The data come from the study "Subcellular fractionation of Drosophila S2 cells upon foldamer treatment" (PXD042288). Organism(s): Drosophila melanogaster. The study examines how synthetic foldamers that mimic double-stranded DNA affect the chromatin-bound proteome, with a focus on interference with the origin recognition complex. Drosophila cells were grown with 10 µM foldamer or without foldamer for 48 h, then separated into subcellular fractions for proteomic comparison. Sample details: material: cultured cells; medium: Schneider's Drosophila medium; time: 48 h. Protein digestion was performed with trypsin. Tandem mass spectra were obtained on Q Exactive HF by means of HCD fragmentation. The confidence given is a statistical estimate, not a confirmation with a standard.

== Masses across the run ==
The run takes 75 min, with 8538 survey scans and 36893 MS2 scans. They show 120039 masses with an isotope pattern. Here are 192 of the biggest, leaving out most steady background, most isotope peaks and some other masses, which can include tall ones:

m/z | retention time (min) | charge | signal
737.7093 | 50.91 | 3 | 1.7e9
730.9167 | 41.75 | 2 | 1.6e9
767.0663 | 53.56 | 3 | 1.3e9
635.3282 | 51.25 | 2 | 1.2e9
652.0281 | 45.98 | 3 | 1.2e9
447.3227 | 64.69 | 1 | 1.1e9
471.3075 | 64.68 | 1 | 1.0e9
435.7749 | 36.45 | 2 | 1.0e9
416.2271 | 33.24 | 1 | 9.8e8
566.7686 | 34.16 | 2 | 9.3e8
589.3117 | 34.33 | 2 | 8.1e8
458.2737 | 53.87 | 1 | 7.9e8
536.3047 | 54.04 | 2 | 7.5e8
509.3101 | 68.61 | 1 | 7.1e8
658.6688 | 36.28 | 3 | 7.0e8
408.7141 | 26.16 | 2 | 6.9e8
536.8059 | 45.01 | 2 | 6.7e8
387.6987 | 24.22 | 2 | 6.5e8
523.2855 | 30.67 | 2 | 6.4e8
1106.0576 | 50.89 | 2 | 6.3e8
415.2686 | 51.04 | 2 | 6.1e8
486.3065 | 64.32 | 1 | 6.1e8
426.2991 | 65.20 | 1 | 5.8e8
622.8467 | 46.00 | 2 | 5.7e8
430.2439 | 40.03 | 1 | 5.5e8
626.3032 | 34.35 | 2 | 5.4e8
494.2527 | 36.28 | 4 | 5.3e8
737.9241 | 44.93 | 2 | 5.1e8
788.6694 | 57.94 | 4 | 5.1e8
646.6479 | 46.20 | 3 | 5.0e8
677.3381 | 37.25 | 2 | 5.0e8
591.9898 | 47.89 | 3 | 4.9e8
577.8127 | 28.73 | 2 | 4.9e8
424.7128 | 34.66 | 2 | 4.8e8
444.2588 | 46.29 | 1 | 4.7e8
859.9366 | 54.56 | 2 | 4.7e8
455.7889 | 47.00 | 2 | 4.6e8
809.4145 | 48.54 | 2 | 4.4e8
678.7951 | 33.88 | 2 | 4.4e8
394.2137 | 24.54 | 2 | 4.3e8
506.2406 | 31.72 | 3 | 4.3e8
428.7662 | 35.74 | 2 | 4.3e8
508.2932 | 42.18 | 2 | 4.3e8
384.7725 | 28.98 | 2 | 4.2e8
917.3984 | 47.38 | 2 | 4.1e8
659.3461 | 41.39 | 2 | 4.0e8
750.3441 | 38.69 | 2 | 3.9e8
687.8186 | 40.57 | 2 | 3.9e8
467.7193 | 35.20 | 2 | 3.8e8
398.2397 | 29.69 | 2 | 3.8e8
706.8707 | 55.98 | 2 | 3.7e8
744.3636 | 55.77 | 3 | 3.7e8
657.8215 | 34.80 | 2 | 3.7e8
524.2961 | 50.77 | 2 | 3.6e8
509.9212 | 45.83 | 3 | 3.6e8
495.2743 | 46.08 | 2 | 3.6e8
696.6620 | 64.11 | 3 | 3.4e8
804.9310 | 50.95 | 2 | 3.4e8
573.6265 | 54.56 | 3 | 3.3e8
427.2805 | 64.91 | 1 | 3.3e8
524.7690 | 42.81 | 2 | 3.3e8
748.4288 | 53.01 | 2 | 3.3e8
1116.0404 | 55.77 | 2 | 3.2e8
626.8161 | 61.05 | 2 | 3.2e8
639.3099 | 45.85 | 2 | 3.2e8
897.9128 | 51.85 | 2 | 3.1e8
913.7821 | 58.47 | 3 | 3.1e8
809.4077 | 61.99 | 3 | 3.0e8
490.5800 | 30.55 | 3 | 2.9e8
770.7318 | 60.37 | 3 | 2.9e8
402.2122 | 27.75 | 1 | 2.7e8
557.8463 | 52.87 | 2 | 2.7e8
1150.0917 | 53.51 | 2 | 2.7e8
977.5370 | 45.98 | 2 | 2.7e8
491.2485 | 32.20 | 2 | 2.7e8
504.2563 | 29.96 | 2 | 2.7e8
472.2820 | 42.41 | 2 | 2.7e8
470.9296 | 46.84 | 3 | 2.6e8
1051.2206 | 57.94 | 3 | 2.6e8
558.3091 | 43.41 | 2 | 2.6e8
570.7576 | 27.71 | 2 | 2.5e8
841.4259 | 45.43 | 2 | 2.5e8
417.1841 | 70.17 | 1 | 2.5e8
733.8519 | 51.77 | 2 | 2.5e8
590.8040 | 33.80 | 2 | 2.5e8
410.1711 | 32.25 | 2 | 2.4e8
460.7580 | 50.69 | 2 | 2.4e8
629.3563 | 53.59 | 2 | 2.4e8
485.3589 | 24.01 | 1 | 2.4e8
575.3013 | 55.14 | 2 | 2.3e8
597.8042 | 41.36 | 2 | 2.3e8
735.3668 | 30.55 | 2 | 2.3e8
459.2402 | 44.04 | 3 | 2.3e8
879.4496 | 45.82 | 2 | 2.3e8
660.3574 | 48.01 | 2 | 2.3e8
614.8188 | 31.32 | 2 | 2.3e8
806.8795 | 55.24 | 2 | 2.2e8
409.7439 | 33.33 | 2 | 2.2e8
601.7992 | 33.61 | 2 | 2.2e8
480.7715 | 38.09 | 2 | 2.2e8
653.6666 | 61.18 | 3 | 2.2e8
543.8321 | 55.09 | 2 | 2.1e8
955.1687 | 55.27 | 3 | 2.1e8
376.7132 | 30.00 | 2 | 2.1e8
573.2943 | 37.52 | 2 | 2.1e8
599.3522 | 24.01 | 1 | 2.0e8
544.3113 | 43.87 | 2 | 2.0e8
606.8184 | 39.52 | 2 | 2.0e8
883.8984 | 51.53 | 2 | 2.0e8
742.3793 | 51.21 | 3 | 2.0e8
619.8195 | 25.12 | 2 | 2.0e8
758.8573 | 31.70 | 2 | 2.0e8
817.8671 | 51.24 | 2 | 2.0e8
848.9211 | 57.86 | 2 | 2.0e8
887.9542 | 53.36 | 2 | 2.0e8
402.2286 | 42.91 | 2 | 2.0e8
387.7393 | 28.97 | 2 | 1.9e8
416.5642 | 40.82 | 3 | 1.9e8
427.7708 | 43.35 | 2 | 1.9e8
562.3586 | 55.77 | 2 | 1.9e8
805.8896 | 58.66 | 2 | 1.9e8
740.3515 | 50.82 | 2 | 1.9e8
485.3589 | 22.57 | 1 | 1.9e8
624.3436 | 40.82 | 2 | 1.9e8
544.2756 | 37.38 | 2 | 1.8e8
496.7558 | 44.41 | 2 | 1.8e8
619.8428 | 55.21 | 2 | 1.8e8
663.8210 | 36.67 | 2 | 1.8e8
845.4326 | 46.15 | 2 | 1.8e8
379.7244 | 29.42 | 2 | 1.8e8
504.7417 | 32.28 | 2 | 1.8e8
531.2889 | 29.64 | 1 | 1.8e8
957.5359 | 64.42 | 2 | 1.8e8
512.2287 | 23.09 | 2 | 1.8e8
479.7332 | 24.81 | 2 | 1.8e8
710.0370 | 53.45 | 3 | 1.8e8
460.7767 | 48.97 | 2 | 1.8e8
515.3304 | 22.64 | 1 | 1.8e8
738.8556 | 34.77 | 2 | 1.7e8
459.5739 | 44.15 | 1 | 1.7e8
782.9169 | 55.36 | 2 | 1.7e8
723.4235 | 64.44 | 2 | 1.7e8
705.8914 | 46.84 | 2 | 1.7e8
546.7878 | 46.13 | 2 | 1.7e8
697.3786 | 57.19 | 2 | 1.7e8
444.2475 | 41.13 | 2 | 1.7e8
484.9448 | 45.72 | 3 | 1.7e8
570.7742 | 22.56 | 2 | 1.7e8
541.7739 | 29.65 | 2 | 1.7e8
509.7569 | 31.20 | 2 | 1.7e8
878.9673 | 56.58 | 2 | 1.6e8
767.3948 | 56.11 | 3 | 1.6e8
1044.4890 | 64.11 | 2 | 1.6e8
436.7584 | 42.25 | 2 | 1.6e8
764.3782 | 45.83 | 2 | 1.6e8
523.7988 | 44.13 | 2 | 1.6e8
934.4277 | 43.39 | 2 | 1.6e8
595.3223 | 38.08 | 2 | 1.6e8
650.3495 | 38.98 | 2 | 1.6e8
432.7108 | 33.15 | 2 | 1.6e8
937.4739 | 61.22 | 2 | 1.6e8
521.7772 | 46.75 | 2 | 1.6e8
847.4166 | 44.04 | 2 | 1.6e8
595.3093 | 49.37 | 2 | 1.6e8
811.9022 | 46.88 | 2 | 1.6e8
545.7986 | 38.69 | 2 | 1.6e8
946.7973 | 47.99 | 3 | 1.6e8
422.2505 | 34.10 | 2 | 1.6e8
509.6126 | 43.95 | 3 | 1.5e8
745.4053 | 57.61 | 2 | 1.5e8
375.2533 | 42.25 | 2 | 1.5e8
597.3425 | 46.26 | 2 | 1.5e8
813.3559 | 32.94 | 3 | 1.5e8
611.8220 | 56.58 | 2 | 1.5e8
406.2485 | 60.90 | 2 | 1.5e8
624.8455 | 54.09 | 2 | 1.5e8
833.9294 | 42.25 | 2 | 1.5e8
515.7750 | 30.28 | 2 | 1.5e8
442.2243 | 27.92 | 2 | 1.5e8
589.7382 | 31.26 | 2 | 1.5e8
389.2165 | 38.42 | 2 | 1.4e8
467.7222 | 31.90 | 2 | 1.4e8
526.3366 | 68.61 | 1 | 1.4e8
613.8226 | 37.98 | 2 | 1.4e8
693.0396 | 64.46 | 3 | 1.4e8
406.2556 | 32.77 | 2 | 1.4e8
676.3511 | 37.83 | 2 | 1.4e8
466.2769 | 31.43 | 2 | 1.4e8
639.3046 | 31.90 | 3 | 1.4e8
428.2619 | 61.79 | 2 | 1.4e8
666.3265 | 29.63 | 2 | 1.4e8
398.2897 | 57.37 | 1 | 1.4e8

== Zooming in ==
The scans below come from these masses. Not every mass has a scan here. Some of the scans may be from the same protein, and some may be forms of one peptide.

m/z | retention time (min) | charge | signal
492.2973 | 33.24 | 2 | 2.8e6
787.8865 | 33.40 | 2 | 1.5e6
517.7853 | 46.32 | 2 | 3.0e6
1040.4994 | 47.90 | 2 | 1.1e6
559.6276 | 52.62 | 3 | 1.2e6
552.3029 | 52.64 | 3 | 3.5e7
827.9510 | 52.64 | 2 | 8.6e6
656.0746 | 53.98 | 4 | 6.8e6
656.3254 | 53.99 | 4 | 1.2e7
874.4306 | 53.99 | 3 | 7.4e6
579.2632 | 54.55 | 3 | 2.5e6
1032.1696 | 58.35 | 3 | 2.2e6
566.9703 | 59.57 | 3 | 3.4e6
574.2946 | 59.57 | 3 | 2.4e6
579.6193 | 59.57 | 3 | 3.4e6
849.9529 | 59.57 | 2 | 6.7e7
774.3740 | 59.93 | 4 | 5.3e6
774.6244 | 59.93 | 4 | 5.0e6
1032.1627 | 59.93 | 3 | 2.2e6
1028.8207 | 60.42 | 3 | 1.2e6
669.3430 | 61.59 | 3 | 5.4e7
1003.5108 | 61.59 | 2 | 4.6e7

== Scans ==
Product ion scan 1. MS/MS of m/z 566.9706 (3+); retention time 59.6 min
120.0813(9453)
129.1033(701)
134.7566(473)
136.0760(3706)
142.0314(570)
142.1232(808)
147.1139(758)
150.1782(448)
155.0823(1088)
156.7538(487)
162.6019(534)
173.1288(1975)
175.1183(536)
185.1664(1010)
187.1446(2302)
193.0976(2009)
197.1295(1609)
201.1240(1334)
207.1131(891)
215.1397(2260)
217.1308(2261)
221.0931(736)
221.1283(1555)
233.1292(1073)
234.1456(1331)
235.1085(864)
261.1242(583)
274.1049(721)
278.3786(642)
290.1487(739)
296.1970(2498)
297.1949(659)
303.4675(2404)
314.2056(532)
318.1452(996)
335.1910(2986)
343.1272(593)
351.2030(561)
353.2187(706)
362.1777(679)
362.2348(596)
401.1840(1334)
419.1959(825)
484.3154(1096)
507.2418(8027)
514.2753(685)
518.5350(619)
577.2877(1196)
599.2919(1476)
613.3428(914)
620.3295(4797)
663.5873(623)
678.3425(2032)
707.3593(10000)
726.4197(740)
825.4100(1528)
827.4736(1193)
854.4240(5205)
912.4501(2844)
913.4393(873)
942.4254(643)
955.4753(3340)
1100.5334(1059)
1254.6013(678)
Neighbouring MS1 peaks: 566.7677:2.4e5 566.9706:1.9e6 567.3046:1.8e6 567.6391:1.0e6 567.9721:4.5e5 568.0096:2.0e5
Interpreted peaks:
- 120.0813: imm(F)
- 129.1033: y1-H2O
- 136.0760: imm(Y)
- 147.1139: y1
- 155.0823: int. GP
- 173.1288: int. TV-CO
- 187.1446: a2
- 197.1295: b2-H2O
- 201.1240: int. TV
- 207.1131: int. FS-CO
- 215.1397: b2
- 233.1292: int. PY-CO
- 234.1456: y2
- 235.1085: int. FS
- 261.1242: int. PY
- 274.1049: int. GDT
- 296.1970: b3-H2O
- 314.2056: b3
- 318.1452: int. GPY
- 335.1910: y3
- 419.1959: int. GPYT
- 484.3154: b5
- 507.2418: y5
- 599.2919: y11-H2O^2
- 620.3295: y6
- 707.3593: y7
- 726.4197: b7-H2O
- 827.4736: b8-H2O
- 854.4240: y8
- 955.4753: y9
- 1100.5334: y10-H2O
- 1254.6013: y12-H2O
Rank 1: ITVLGPYTFSIGDTSK
Probability: 99%
Source protein: E1 ubiquitin-activating enzyme (Uba1, Q8T0L3)

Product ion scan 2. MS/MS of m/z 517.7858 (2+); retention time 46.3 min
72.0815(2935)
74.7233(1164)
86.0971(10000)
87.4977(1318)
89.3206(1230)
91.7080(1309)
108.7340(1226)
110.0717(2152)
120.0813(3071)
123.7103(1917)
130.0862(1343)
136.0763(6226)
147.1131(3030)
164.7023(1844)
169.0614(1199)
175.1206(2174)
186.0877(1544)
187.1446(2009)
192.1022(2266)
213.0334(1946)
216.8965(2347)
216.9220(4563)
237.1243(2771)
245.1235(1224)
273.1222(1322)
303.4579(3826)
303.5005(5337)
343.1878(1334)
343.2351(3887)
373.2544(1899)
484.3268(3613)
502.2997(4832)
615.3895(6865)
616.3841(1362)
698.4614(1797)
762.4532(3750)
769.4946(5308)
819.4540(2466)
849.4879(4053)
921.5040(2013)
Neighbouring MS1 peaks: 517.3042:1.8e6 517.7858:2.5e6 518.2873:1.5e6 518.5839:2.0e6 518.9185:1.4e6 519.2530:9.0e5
Interpreted peaks:
- 72.0815: imm(V)
- 86.0971: imm(L/I)
- 120.0813: imm(F)
- 169.0614: b2-NH3
- 175.1206: y1
- 186.0877: b2
- 245.1235: a3
- 273.1222: b3
- 373.2544: y3
- 502.2997: y4
- 615.3895: y5
- 762.4532: y6
- 849.4879: y7
Rank 1: ANSFLEVVR
Probability: 99%
Source protein: E1 ubiquitin-activating enzyme (Uba1, Q8T0L3)

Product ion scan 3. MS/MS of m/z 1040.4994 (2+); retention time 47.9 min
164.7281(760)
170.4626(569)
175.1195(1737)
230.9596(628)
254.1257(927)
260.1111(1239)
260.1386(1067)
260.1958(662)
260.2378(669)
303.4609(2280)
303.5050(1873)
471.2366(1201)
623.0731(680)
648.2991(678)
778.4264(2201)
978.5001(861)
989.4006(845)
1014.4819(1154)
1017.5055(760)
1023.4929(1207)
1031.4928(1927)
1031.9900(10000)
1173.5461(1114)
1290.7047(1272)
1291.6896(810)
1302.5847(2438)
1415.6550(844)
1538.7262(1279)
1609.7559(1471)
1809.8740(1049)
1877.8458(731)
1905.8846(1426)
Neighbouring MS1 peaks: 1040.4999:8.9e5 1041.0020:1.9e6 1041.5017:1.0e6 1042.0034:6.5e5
Interpreted peaks:
- 175.1195: y1
- 254.1257: b2-NH3
- 471.2366: b4
- 648.2991: y5-NH3
- 778.4264: y6
- 978.5001: y8
- 989.4006: b9
- 1031.4928: precursor-H2O^2
- 1031.9900: precursor-NH3^2
- 1173.5461: b11
- 1290.7047: y11
- 1302.5847: b12
- 1415.6550: b13
- 1538.7262: y13
- 1609.7559: y14
- 1809.8740: y16
- 1905.8846: b17
Rank 1: NRAEASC[+58.0055]AQLAELNNYVR
Probability: 90%
Source protein: E1 ubiquitin-activating enzyme (Uba1, Q8T0L3)

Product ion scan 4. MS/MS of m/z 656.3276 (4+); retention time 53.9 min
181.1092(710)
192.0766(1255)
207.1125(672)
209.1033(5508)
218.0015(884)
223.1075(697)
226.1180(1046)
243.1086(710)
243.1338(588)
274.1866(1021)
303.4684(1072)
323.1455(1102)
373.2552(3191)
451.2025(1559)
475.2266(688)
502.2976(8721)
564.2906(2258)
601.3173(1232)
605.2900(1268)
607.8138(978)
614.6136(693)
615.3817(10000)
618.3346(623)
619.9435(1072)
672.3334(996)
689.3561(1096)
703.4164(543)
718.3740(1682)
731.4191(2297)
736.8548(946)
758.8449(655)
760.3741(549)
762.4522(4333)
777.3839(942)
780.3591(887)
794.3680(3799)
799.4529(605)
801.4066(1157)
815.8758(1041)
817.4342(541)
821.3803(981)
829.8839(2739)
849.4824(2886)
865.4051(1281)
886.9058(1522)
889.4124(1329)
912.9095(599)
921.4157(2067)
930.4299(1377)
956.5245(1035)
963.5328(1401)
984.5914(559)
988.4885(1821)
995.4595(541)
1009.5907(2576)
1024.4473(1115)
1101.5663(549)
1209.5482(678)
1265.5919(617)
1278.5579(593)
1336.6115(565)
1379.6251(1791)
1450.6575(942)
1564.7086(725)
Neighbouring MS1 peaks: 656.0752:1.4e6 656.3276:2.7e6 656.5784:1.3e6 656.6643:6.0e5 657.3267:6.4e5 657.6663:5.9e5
Interpreted peaks:
- 181.1092: a2
- 209.1033: b2
- 243.1086: int. NGA
- 243.1338: int. LE
- 274.1866: y2
- 323.1455: b3
- 373.2552: y3
- 451.2025: b5
- 502.2976: y4
- 564.2906: b6
- 607.8138: b11^2
- 615.3817: y5
- 672.3334: b12^2
- 736.8548: b13^2
- 762.4522: y6
- 794.3680: b14^2
- 817.4342: b8
- 821.3803: b15-NH3^2
- 829.8839: b15^2
- 849.4824: y7
- 886.9058: b16^2
- 921.4157: b17-H2O^2
- 930.4299: b17^2
- 963.5328: y8
Rank 1: AHNGALPRPWNEEDANSFLEVVR at M+1
Probability: 99%
Source protein: E1 ubiquitin-activating enzyme (Uba1, Q8T0L3)

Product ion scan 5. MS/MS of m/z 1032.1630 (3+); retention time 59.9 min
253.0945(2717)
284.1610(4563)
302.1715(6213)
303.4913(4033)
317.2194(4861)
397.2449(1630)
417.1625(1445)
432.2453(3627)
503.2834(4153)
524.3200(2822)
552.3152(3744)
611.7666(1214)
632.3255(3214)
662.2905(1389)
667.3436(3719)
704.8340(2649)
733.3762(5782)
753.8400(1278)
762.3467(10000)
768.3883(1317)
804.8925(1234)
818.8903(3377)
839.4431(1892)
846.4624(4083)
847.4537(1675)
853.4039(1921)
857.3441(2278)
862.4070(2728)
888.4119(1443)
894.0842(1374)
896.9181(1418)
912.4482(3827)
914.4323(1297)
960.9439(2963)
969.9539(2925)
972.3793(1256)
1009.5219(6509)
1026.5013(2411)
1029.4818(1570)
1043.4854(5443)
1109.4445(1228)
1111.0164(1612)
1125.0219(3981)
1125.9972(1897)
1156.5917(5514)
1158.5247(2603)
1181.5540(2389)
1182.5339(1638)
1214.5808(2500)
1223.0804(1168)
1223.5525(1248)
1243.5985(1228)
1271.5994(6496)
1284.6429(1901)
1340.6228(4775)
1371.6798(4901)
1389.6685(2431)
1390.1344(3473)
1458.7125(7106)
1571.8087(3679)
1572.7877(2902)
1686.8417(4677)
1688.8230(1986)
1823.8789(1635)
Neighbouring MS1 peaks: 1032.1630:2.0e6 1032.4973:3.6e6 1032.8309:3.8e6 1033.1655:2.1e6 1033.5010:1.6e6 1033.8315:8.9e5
Interpreted peaks:
- 253.0945: int. HD
- 284.1610: b3-H2O
- 302.1715: b3
- 317.2194: y3
- 397.2449: b4-H2O
- 417.1625: int. TEAD
- 432.2453: y4
- 503.2834: y5
- 524.3200: a5
- 552.3152: b5
- 632.3255: y6
- 667.3436: b6
- 704.8340: b13^2
- 733.3762: y7
- 762.3467: b14^2
- 768.3883: b7
- 818.8903: b15^2
- 846.4624: y8
- 853.4039: b16-H2O^2
- 862.4070: b16^2
- 896.9181: b17-H2O^2
- 912.4482: y16^2
- 960.9439: b18-H2O^2
- 969.9539: b18^2
- 1009.5219: y9
- 1026.5013: precursor-NH3^3
- 1043.4854: b19^2
- 1125.0219: b20^2
- 1156.5917: y10
- 1158.5247: b11
- 1181.5540: b21^2
- 1214.5808: y22^2
- 1223.0804: b22-H2O^2
- 1223.5525: b22-NH3^2
- 1243.5985: a12
- 1271.5994: b12
- 1284.6429: y11
- 1340.6228: y24^2
- 1371.6798: y12
- 1458.7125: y13
- 1571.8087: y14
- 1686.8417: y15
- 1823.8789: y16
Rank 1: SITLHDTATC[+58.0055]GLHDLSSQFYLTEADIGK
Probability: 90%
Source protein: E1 ubiquitin-activating enzyme (Uba1, Q8T0L3)

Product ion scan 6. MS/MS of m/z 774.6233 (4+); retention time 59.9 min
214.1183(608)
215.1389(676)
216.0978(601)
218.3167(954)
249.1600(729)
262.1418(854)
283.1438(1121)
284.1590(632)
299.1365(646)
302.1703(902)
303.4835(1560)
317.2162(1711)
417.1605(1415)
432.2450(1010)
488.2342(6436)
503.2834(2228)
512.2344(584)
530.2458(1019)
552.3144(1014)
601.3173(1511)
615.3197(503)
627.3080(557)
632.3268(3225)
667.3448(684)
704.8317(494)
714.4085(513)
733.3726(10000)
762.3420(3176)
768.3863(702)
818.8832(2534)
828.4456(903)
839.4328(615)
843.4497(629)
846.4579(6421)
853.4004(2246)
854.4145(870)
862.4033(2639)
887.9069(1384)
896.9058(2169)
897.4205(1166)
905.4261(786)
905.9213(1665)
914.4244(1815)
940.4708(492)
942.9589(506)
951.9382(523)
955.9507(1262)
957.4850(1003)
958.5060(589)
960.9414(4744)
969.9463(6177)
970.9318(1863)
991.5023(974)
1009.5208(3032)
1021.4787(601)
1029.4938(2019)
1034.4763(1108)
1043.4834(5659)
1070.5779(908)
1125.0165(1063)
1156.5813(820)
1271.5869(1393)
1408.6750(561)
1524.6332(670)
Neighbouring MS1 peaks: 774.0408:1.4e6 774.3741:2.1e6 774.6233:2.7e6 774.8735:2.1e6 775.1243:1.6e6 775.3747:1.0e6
Interpreted peaks:
- 215.1389: int. IT
- 216.0978: int. SQ
- 284.1590: b3-H2O
- 302.1703: b3
- 317.2162: y3
- 417.1605: int. TEAD
- 432.2450: y4
- 503.2834: y5
- 552.3144: b5
- 632.3268: y6
- 667.3448: b6
- 704.8317: b13^2
- 733.3726: y7
- 762.3420: b14^2
- 768.3863: b7
- 818.8832: b15^2
- 828.4456: y8-H2O
- 839.4328: b8
- 846.4579: y8
- 853.4004: b16-H2O^2
- 862.4033: b16^2
- 896.9058: b17-H2O^2
- 905.9213: b17^2
- 940.4708: b9
- 960.9414: b18-H2O^2
- 969.9463: b18^2
- 991.5023: y9-H2O
- 1009.5208: y9
- 1034.4763: b19-H2O^2
- 1043.4834: b19^2
- 1125.0165: b20^2
- 1156.5813: y10
- 1271.5869: b12
- 1408.6750: b13
Rank 1: SITLHDTATC[+58.0055]GLHDLSSQFYLTEADIGK at M+1
Probability: 90%
Source protein: E1 ubiquitin-activating enzyme (Uba1, Q8T0L3)

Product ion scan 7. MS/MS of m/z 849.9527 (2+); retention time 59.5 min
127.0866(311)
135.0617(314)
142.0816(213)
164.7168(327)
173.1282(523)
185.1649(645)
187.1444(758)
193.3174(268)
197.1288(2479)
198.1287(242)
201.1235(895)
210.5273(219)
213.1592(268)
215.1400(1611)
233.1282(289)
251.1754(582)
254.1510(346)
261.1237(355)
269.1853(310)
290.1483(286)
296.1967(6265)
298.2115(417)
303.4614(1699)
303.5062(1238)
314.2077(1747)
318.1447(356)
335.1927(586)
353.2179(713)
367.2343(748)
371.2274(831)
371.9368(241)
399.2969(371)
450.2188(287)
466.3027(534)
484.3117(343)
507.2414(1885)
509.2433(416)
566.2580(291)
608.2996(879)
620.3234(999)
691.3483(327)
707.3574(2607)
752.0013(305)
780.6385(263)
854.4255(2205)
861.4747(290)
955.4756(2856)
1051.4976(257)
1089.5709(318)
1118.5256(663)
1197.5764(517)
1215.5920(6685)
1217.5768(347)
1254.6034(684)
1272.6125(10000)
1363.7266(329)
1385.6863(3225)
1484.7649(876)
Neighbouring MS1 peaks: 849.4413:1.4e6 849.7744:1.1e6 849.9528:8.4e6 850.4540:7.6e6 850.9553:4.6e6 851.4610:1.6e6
Same neutral mass as scan 1, at another charge and at about the same time. The peaks in common include scan 1's b3, b5, y3, y5, y6, y7, y8 and y9.
Interpreted peaks:
- 173.1282: int. TV-CO
- 185.1649: int. VL-CO
- 187.1444: a2
- 197.1288: b2-H2O
- 201.1235: int. TV
- 213.1592: int. VL
- 215.1400: b2
- 233.1282: int. PY-CO
- 261.1237: int. PY
- 296.1967: b3-H2O
- 314.2077: b3
- 318.1447: int. GPY
- 335.1927: y3
- 367.2343: int. VLGP
- 371.2274: int. TVLG
- 450.2188: y4
- 466.3027: b5-H2O
- 484.3117: b5
- 507.2414: y5
- 509.2433: int. PYTF
- 608.2996: y11^2
- 620.3234: y6
- 707.3574: y7
- 854.4255: y8
- 955.4756: y9
- 1197.5764: y11-H2O
- 1215.5920: y11
- 1254.6034: y12-H2O
- 1272.6125: y12
- 1385.6863: y13
- 1484.7649: y14
Rank 1: ITVLGPYTFSIGDTSK
Probability: 99%
Source protein: E1 ubiquitin-activating enzyme (Uba1, Q8T0L3)

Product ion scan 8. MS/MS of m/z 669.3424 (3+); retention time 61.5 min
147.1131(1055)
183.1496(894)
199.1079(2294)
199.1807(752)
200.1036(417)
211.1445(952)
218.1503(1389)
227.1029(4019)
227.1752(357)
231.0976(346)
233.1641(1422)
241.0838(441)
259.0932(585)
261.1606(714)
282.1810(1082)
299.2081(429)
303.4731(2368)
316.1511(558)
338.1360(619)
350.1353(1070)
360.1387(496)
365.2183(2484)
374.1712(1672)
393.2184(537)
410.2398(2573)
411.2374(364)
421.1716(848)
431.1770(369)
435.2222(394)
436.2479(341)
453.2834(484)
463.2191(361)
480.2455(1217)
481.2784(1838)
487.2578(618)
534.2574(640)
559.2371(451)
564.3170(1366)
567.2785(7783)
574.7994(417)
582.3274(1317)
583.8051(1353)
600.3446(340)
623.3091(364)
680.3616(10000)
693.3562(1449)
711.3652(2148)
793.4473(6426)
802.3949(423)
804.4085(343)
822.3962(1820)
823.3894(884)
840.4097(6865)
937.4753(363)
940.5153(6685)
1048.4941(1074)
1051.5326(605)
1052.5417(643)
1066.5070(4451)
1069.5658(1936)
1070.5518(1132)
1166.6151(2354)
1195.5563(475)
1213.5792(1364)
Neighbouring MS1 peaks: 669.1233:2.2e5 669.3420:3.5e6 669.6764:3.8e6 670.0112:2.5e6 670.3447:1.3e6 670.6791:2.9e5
Interpreted peaks:
- 147.1131: y1
- 183.1496: a2
- 199.1079: int. EP-CO
- 199.1807: int. LI-CO
- 200.1036: int. AQ
- 211.1445: b2
- 218.1503: y2
- 227.1029: int. EP
- 227.1752: int. LI
- 231.0976: int. TE
- 233.1641: int. FL-CO
- 241.0838: int. EE-H2O
- 259.0932: int. EE
- 261.1606: int. FL
- 282.1810: b3
- 316.1511: int. ISD
- 350.1353: int. SDF
- 360.1387: int. TEE
- 365.2183: y3
- 374.1712: int. PEF
- 393.2184: b4-NH3
- 410.2398: b4
- 421.1716: int. SDFA
- 431.1770: int. ATEE
- 453.2834: a5
- 463.2191: y4-NH3
- 480.2455: y4
- 481.2784: b5
- 487.2578: int. PEFL
- 564.3170: b6-H2O
- 567.2785: y5
- 574.7994: y10-H2O^2
- 582.3274: b6
- 583.8051: y10^2
- 600.3446: int. PEFLI
- 680.3616: y6
- 693.3562: b7-H2O
- 711.3652: b7
- 793.4473: y7
- 822.3962: b8-H2O
- 823.3894: b8-NH3
- 840.4097: b8
- 940.5153: y8
- 1048.4941: b10-H2O
- 1052.5417: y9-NH3
- 1066.5070: b10
- 1069.5658: y9
- 1166.6151: y10
- 1195.5563: b11-H2O
- 1213.5792: b11
Rank 1: PLAQATEEPEFLISDFAK
Probability: 99%
Source protein: E1 ubiquitin-activating enzyme (Uba1, Q8T0L3)

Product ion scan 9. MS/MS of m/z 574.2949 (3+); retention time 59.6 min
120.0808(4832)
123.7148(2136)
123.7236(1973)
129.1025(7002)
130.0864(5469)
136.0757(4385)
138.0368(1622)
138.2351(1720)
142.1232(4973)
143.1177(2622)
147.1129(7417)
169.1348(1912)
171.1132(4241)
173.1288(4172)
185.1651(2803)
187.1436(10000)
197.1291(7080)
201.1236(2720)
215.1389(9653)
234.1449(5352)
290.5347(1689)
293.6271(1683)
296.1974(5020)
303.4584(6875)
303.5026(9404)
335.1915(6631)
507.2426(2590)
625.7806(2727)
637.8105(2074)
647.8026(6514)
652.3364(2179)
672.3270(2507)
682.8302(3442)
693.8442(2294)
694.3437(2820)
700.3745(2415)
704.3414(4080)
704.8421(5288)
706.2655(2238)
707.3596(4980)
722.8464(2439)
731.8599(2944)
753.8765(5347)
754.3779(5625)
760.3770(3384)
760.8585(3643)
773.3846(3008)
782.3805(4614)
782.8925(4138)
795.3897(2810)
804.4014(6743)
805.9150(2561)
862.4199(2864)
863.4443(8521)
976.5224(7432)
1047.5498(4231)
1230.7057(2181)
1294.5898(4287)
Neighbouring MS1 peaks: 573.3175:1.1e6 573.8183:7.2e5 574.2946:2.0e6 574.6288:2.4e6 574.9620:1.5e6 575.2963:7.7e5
Interpreted peaks: no assignments
Rank 1: unknown

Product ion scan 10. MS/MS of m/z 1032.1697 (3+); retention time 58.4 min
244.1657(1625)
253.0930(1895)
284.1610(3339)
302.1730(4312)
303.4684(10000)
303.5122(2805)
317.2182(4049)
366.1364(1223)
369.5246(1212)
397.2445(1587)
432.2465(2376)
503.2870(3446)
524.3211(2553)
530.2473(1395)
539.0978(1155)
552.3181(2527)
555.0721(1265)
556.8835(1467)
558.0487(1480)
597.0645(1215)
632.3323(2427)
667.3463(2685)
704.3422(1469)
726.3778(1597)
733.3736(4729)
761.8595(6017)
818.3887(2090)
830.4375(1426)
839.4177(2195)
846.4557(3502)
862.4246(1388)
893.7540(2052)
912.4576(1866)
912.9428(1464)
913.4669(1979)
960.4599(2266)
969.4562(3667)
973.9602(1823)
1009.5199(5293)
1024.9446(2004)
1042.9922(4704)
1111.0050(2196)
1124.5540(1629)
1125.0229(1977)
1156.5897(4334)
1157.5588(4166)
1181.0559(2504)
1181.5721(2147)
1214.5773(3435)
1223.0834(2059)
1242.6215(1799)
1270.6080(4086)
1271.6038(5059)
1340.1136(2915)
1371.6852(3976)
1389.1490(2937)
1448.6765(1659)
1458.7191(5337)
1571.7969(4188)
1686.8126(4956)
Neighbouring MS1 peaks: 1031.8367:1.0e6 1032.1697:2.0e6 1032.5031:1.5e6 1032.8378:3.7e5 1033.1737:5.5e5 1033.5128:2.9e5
The same precursor as scan 5, but 2 min earlier. Recurring here: scan 5's y9, y10, y12, y13, y14, y15, y16^2 and y22^2.
Interpreted peaks:
- 253.0930: int. HD
- 284.1610: b3-H2O
- 302.1730: b3
- 317.2182: y3
- 397.2445: b4-H2O
- 432.2465: y4
- 503.2870: y5
- 524.3211: a5
- 552.3181: b5
- 632.3323: y6
- 667.3463: b6
- 733.3736: y7
- 839.4177: b8
- 846.4557: y8
- 912.4576: y16^2
- 960.4599: y17-NH3^2
- 1009.5199: y9
- 1125.0229: b20^2
- 1156.5897: y10
- 1181.5721: b21^2
- 1214.5773: y22^2
- 1223.0834: b22-H2O^2
- 1271.6038: b12
- 1371.6852: y12
- 1458.7191: y13
- 1571.7969: y14
- 1686.8126: y15
Rank 1: SITLHDTATC[+58.0055]GLHDLSSQFYLTEADIGK
Probability: 90%
Source protein: E1 ubiquitin-activating enzyme (Uba1, Q8T0L3)

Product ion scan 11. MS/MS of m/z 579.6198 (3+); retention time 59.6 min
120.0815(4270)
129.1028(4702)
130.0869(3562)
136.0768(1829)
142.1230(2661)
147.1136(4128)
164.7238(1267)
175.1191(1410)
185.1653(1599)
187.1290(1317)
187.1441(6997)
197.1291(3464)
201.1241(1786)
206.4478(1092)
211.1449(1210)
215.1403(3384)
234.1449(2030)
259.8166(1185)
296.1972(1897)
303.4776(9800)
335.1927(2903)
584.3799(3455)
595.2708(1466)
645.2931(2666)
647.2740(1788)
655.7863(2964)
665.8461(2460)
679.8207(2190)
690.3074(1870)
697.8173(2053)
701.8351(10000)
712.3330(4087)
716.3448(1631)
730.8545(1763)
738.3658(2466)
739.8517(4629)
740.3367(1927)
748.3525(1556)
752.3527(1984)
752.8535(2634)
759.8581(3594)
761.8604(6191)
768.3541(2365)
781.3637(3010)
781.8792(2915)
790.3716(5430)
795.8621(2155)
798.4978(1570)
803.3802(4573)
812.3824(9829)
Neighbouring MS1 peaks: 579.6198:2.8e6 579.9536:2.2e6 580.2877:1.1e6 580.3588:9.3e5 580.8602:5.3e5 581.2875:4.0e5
Interpreted peaks:
- 120.0815: imm(F)
- 129.1028: y1-H2O
- 130.0869: y1-NH3
- 136.0768: imm(Y)
- 147.1136: y1
- 187.1441: a2
- 197.1291: b2-H2O
- 201.1241: int. TV
- 215.1403: b2
- 234.1449: y2
- 296.1972: b3-H2O
- 335.1927: y3
- 647.2740: y12-NH3^2
- 655.7863: y12^2
- 712.3330: y13^2
- 752.8535: y14-H2O^2
- 761.8604: y14^2
- 803.3802: y15-H2O^2
- 812.3824: y15^2
Rank 1: ITVLGPYTFSIGDTSK + a calcium ion in place of two protons (+37.947 Da) (site open)
Probability: 40%
Source protein: E1 ubiquitin-activating enzyme (Uba1, Q8T0L3), if the peptide is right

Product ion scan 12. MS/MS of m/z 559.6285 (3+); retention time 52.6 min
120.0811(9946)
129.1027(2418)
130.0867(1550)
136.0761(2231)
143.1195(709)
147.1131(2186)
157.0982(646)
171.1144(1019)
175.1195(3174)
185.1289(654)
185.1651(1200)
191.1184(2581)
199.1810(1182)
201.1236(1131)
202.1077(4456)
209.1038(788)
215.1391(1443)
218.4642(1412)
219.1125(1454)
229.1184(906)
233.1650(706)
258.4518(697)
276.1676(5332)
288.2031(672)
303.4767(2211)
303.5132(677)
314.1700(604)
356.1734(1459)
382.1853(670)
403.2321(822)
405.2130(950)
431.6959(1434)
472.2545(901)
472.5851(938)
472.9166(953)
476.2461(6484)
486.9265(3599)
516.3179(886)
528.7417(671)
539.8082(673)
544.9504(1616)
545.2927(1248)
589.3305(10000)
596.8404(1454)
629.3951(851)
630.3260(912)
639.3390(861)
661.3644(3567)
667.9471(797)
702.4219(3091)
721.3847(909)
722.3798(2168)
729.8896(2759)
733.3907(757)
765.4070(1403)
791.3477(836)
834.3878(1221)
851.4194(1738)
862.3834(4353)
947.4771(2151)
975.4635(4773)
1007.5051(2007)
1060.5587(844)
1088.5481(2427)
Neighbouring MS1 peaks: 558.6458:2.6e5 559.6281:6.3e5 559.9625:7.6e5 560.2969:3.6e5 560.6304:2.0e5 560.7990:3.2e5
Interpreted peaks: no assignments
Rank 1: no reliable match

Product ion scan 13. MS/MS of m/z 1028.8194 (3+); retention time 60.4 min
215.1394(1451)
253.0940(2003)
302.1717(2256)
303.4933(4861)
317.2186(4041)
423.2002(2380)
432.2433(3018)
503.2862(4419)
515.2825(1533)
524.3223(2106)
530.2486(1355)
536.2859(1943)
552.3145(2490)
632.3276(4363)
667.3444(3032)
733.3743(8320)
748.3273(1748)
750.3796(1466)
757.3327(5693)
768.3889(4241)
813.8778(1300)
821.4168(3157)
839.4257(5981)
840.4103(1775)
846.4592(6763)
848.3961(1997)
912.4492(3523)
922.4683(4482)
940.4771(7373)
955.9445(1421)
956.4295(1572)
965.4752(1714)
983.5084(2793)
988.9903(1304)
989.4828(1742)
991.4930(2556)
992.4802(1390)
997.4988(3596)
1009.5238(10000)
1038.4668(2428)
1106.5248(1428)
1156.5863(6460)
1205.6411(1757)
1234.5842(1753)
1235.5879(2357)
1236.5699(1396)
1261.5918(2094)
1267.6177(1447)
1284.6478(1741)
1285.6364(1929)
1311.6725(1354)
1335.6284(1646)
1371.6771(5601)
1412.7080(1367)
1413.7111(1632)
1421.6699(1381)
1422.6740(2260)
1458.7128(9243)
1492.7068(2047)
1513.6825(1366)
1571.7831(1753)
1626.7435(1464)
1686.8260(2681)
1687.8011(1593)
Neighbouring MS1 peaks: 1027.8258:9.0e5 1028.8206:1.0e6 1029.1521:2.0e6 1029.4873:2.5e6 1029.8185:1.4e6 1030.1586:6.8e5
Interpreted peaks:
- 215.1394: int. IT
- 253.0940: int. HD
- 302.1717: b3
- 317.2186: y3
- 423.2002: int. GLHD
- 432.2433: y4
- 503.2862: y5
- 524.3223: a5
- 552.3145: b5
- 632.3276: y6
- 667.3444: b6
- 733.3743: y7
- 748.3273: b14-H2O^2
- 750.3796: b7-H2O
- 757.3327: b14^2
- 768.3889: b7
- 813.8778: b15^2
- 821.4168: b8-H2O
- 839.4257: b8
- 846.4592: y8
- 848.3961: b16-H2O^2
- 912.4492: y16^2
- 922.4683: b9-H2O
- 940.4771: b9
- 955.9445: b18-H2O^2
- 956.4295: b18-NH3^2
- 988.9903: y18-NH3^2
- 997.4988: y18^2
- 1009.5238: y9
- 1038.4668: b19^2
- 1156.5863: y10
- 1261.5918: b12
- 1267.6177: y11-NH3
- 1284.6478: y11
- 1371.6771: y12
- 1458.7128: y13
- 1571.7831: y14
- 1626.7435: b15
- 1686.8260: y15
Rank 1: SITLHDTATC[+47.9847]GLHDLSSQFYLTEADIGK
Probability: 40%
Source protein: E1 ubiquitin-activating enzyme (Uba1, Q8T0L3), if the peptide is right

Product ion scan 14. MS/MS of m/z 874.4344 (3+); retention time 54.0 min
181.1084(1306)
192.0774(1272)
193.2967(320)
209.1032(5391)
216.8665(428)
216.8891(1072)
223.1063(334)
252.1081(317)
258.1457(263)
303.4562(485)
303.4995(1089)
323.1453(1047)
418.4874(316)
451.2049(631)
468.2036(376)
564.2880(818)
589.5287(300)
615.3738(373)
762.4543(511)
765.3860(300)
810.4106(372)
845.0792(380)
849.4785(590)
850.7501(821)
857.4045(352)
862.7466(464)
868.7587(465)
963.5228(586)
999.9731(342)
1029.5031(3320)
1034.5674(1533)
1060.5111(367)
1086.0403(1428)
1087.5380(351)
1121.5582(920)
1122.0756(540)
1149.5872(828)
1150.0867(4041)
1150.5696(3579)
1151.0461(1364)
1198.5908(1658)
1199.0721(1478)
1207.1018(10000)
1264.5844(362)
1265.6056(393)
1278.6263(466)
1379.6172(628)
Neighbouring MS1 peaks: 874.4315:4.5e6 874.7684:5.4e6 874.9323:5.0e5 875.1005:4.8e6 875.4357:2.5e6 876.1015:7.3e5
Interpreted peaks:
- 181.1084: a2
- 209.1032: b2
- 252.1081: int. HN
- 323.1453: b3
- 451.2049: b5
- 564.2880: b6
- 615.3738: y5
- 762.4543: y6
- 849.4785: y7
- 850.7501: y22^3
- 868.7587: precursor-NH3^3
- 963.5228: y8
- 1029.5031: y17^2
- 1034.5674: y9
- 1060.5111: b19^2
- 1086.0403: y18^2
- 1121.5582: y19^2
- 1149.5872: y10
- 1150.0867: y20^2
- 1198.5908: y21-NH3^2
- 1207.1018: y21^2
- 1278.6263: y11
Rank 1: AHNGALPRPWNEEDANSFLEVVR
Probability: 99%
Source protein: E1 ubiquitin-activating enzyme (Uba1, Q8T0L3)

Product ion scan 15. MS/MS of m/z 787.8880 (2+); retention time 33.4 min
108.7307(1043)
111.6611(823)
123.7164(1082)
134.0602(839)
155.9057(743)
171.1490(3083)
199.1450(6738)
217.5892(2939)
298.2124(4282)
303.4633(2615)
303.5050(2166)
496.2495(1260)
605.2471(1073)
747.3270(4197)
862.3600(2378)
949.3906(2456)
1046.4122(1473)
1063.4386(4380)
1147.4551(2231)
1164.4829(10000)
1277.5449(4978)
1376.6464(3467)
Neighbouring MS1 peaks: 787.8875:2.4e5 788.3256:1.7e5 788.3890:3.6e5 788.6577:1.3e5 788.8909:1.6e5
Interpreted peaks:
- 171.1490: a2
- 199.1450: b2
- 298.2124: b3
- 747.3270: y6
- 862.3600: y7
- 949.3906: y8
- 1046.4122: y9-NH3
- 1063.4386: y9
- 1147.4551: y10-NH3
- 1164.4829: y10
- 1277.5449: y11
- 1376.6464: y12
Rank 1: VVVLTNSDGEEQ[+0.9840]QR
Probability: 55%
Other candidates: VVVLTNSDGEEQQ[+0.9840]R (40%)
Source protein: E1 ubiquitin-activating enzyme (Uba1, Q8T0L3)

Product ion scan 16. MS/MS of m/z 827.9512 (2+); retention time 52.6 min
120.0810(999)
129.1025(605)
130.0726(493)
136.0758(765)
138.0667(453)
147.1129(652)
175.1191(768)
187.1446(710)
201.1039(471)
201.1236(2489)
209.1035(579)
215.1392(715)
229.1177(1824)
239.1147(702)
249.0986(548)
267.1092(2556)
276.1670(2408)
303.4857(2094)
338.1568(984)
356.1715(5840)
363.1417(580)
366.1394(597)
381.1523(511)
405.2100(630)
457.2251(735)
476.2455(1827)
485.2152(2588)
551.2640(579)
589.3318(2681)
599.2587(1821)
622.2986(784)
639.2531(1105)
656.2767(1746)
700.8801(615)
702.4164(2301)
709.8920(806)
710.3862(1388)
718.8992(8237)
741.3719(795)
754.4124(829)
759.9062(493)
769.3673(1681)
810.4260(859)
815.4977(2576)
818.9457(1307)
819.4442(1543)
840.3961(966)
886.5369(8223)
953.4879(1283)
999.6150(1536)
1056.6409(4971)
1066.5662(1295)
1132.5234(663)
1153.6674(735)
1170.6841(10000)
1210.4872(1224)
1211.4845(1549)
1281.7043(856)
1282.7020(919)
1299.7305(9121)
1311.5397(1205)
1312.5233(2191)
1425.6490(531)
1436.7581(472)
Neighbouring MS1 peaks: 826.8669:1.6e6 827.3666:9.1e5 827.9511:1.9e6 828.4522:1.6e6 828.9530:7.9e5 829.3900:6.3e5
Interpreted peaks:
- 120.0810: imm(F)
- 175.1191: y1
- 201.1039: b2-H2O
- 209.1035: int. AH
- 239.1147: int. HE-CO
- 249.0986: int. HE-H2O
- 267.1092: int. HE
- 276.1670: y2
- 338.1568: b3-H2O
- 356.1715: b3
- 363.1417: int. HEN-H2O
- 381.1523: int. HEN
- 405.2100: y3
- 476.2455: y4
- 485.2152: b4
- 589.3318: y5
- 599.2587: b5
- 639.2531: b6-NH3
- 656.2767: b6
- 702.4164: y6
- 709.8920: y13-H2O^2
- 710.3862: y13-NH3^2
- 718.8992: y13^2
- 741.3719: a7
- 754.4124: y14^2
- 769.3673: b7
- 815.4977: y7
- 818.9457: precursor-H2O^2
- 819.4442: precursor-NH3^2
- 840.3961: b8
- 886.5369: y8
- 953.4879: b9
- 999.6150: y9
- 1056.6409: y10
- 1066.5662: b10
- 1153.6674: y11-NH3
- 1170.6841: y11
- 1281.7043: y12-H2O
- 1282.7020: y12-NH3
- 1299.7305: y12
Rank 1: FAHENGIALIIAETR
Probability: 99%
Source protein: E1 ubiquitin-activating enzyme (Uba1, Q8T0L3)

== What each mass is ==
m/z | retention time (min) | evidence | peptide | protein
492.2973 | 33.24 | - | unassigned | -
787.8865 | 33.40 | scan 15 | VVVLTNSDGEEQ[+0.9840]QR (site uncertain) | Uba1
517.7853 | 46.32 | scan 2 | ANSFLEVVR | Uba1
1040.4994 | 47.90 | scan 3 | NRAEASC[+58.0055]AQLAELNNYVR | Uba1
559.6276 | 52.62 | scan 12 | unassigned | -
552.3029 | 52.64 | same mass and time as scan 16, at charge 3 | FAHENGIALIIAETR | Uba1
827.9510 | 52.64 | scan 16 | FAHENGIALIIAETR | Uba1
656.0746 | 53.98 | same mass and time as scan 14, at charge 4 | AHNGALPRPWNEEDANSFLEVVR | Uba1
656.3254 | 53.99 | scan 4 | AHNGALPRPWNEEDANSFLEVVR at M+1 | Uba1
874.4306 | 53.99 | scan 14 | AHNGALPRPWNEEDANSFLEVVR | Uba1
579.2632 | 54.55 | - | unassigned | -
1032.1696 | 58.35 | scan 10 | SITLHDTATC[+58.0055]GLHDLSSQFYLTEADIGK | Uba1
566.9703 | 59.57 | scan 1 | ITVLGPYTFSIGDTSK | Uba1
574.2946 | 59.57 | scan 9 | unassigned | -
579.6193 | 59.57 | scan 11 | ITVLGPYTFSIGDTSK with a calcium ion in place of two protons (+37.947 Da); the site is not settled (only a guess) | Uba1, if the peptide is right
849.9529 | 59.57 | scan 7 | ITVLGPYTFSIGDTSK | Uba1
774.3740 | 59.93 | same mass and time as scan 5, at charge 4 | SITLHDTATC[+58.0055]GLHDLSSQFYLTEADIGK | Uba1
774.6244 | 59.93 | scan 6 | SITLHDTATC[+58.0055]GLHDLSSQFYLTEADIGK at M+1 | Uba1
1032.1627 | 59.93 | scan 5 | SITLHDTATC[+58.0055]GLHDLSSQFYLTEADIGK | Uba1
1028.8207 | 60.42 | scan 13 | SITLHDTATC[+47.9847]GLHDLSSQFYLTEADIGK (only a guess) | Uba1, if the peptide is right
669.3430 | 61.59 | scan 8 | PLAQATEEPEFLISDFAK | Uba1
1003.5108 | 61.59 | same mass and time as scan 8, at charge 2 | PLAQATEEPEFLISDFAK | Uba1

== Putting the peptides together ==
- Scans 1, 2, 3, 4, 5, 6, 7, 8, 10, 14, 15 and 16: 8 peptides of E1 ubiquitin-activating enzyme (Uba1, Q8T0L3). These scans cover residues 243-288, 306-319, 323-337, 412-427, 450-467 and 487-509 of its 1191 residues. Scans 11 and 13 may belong here too.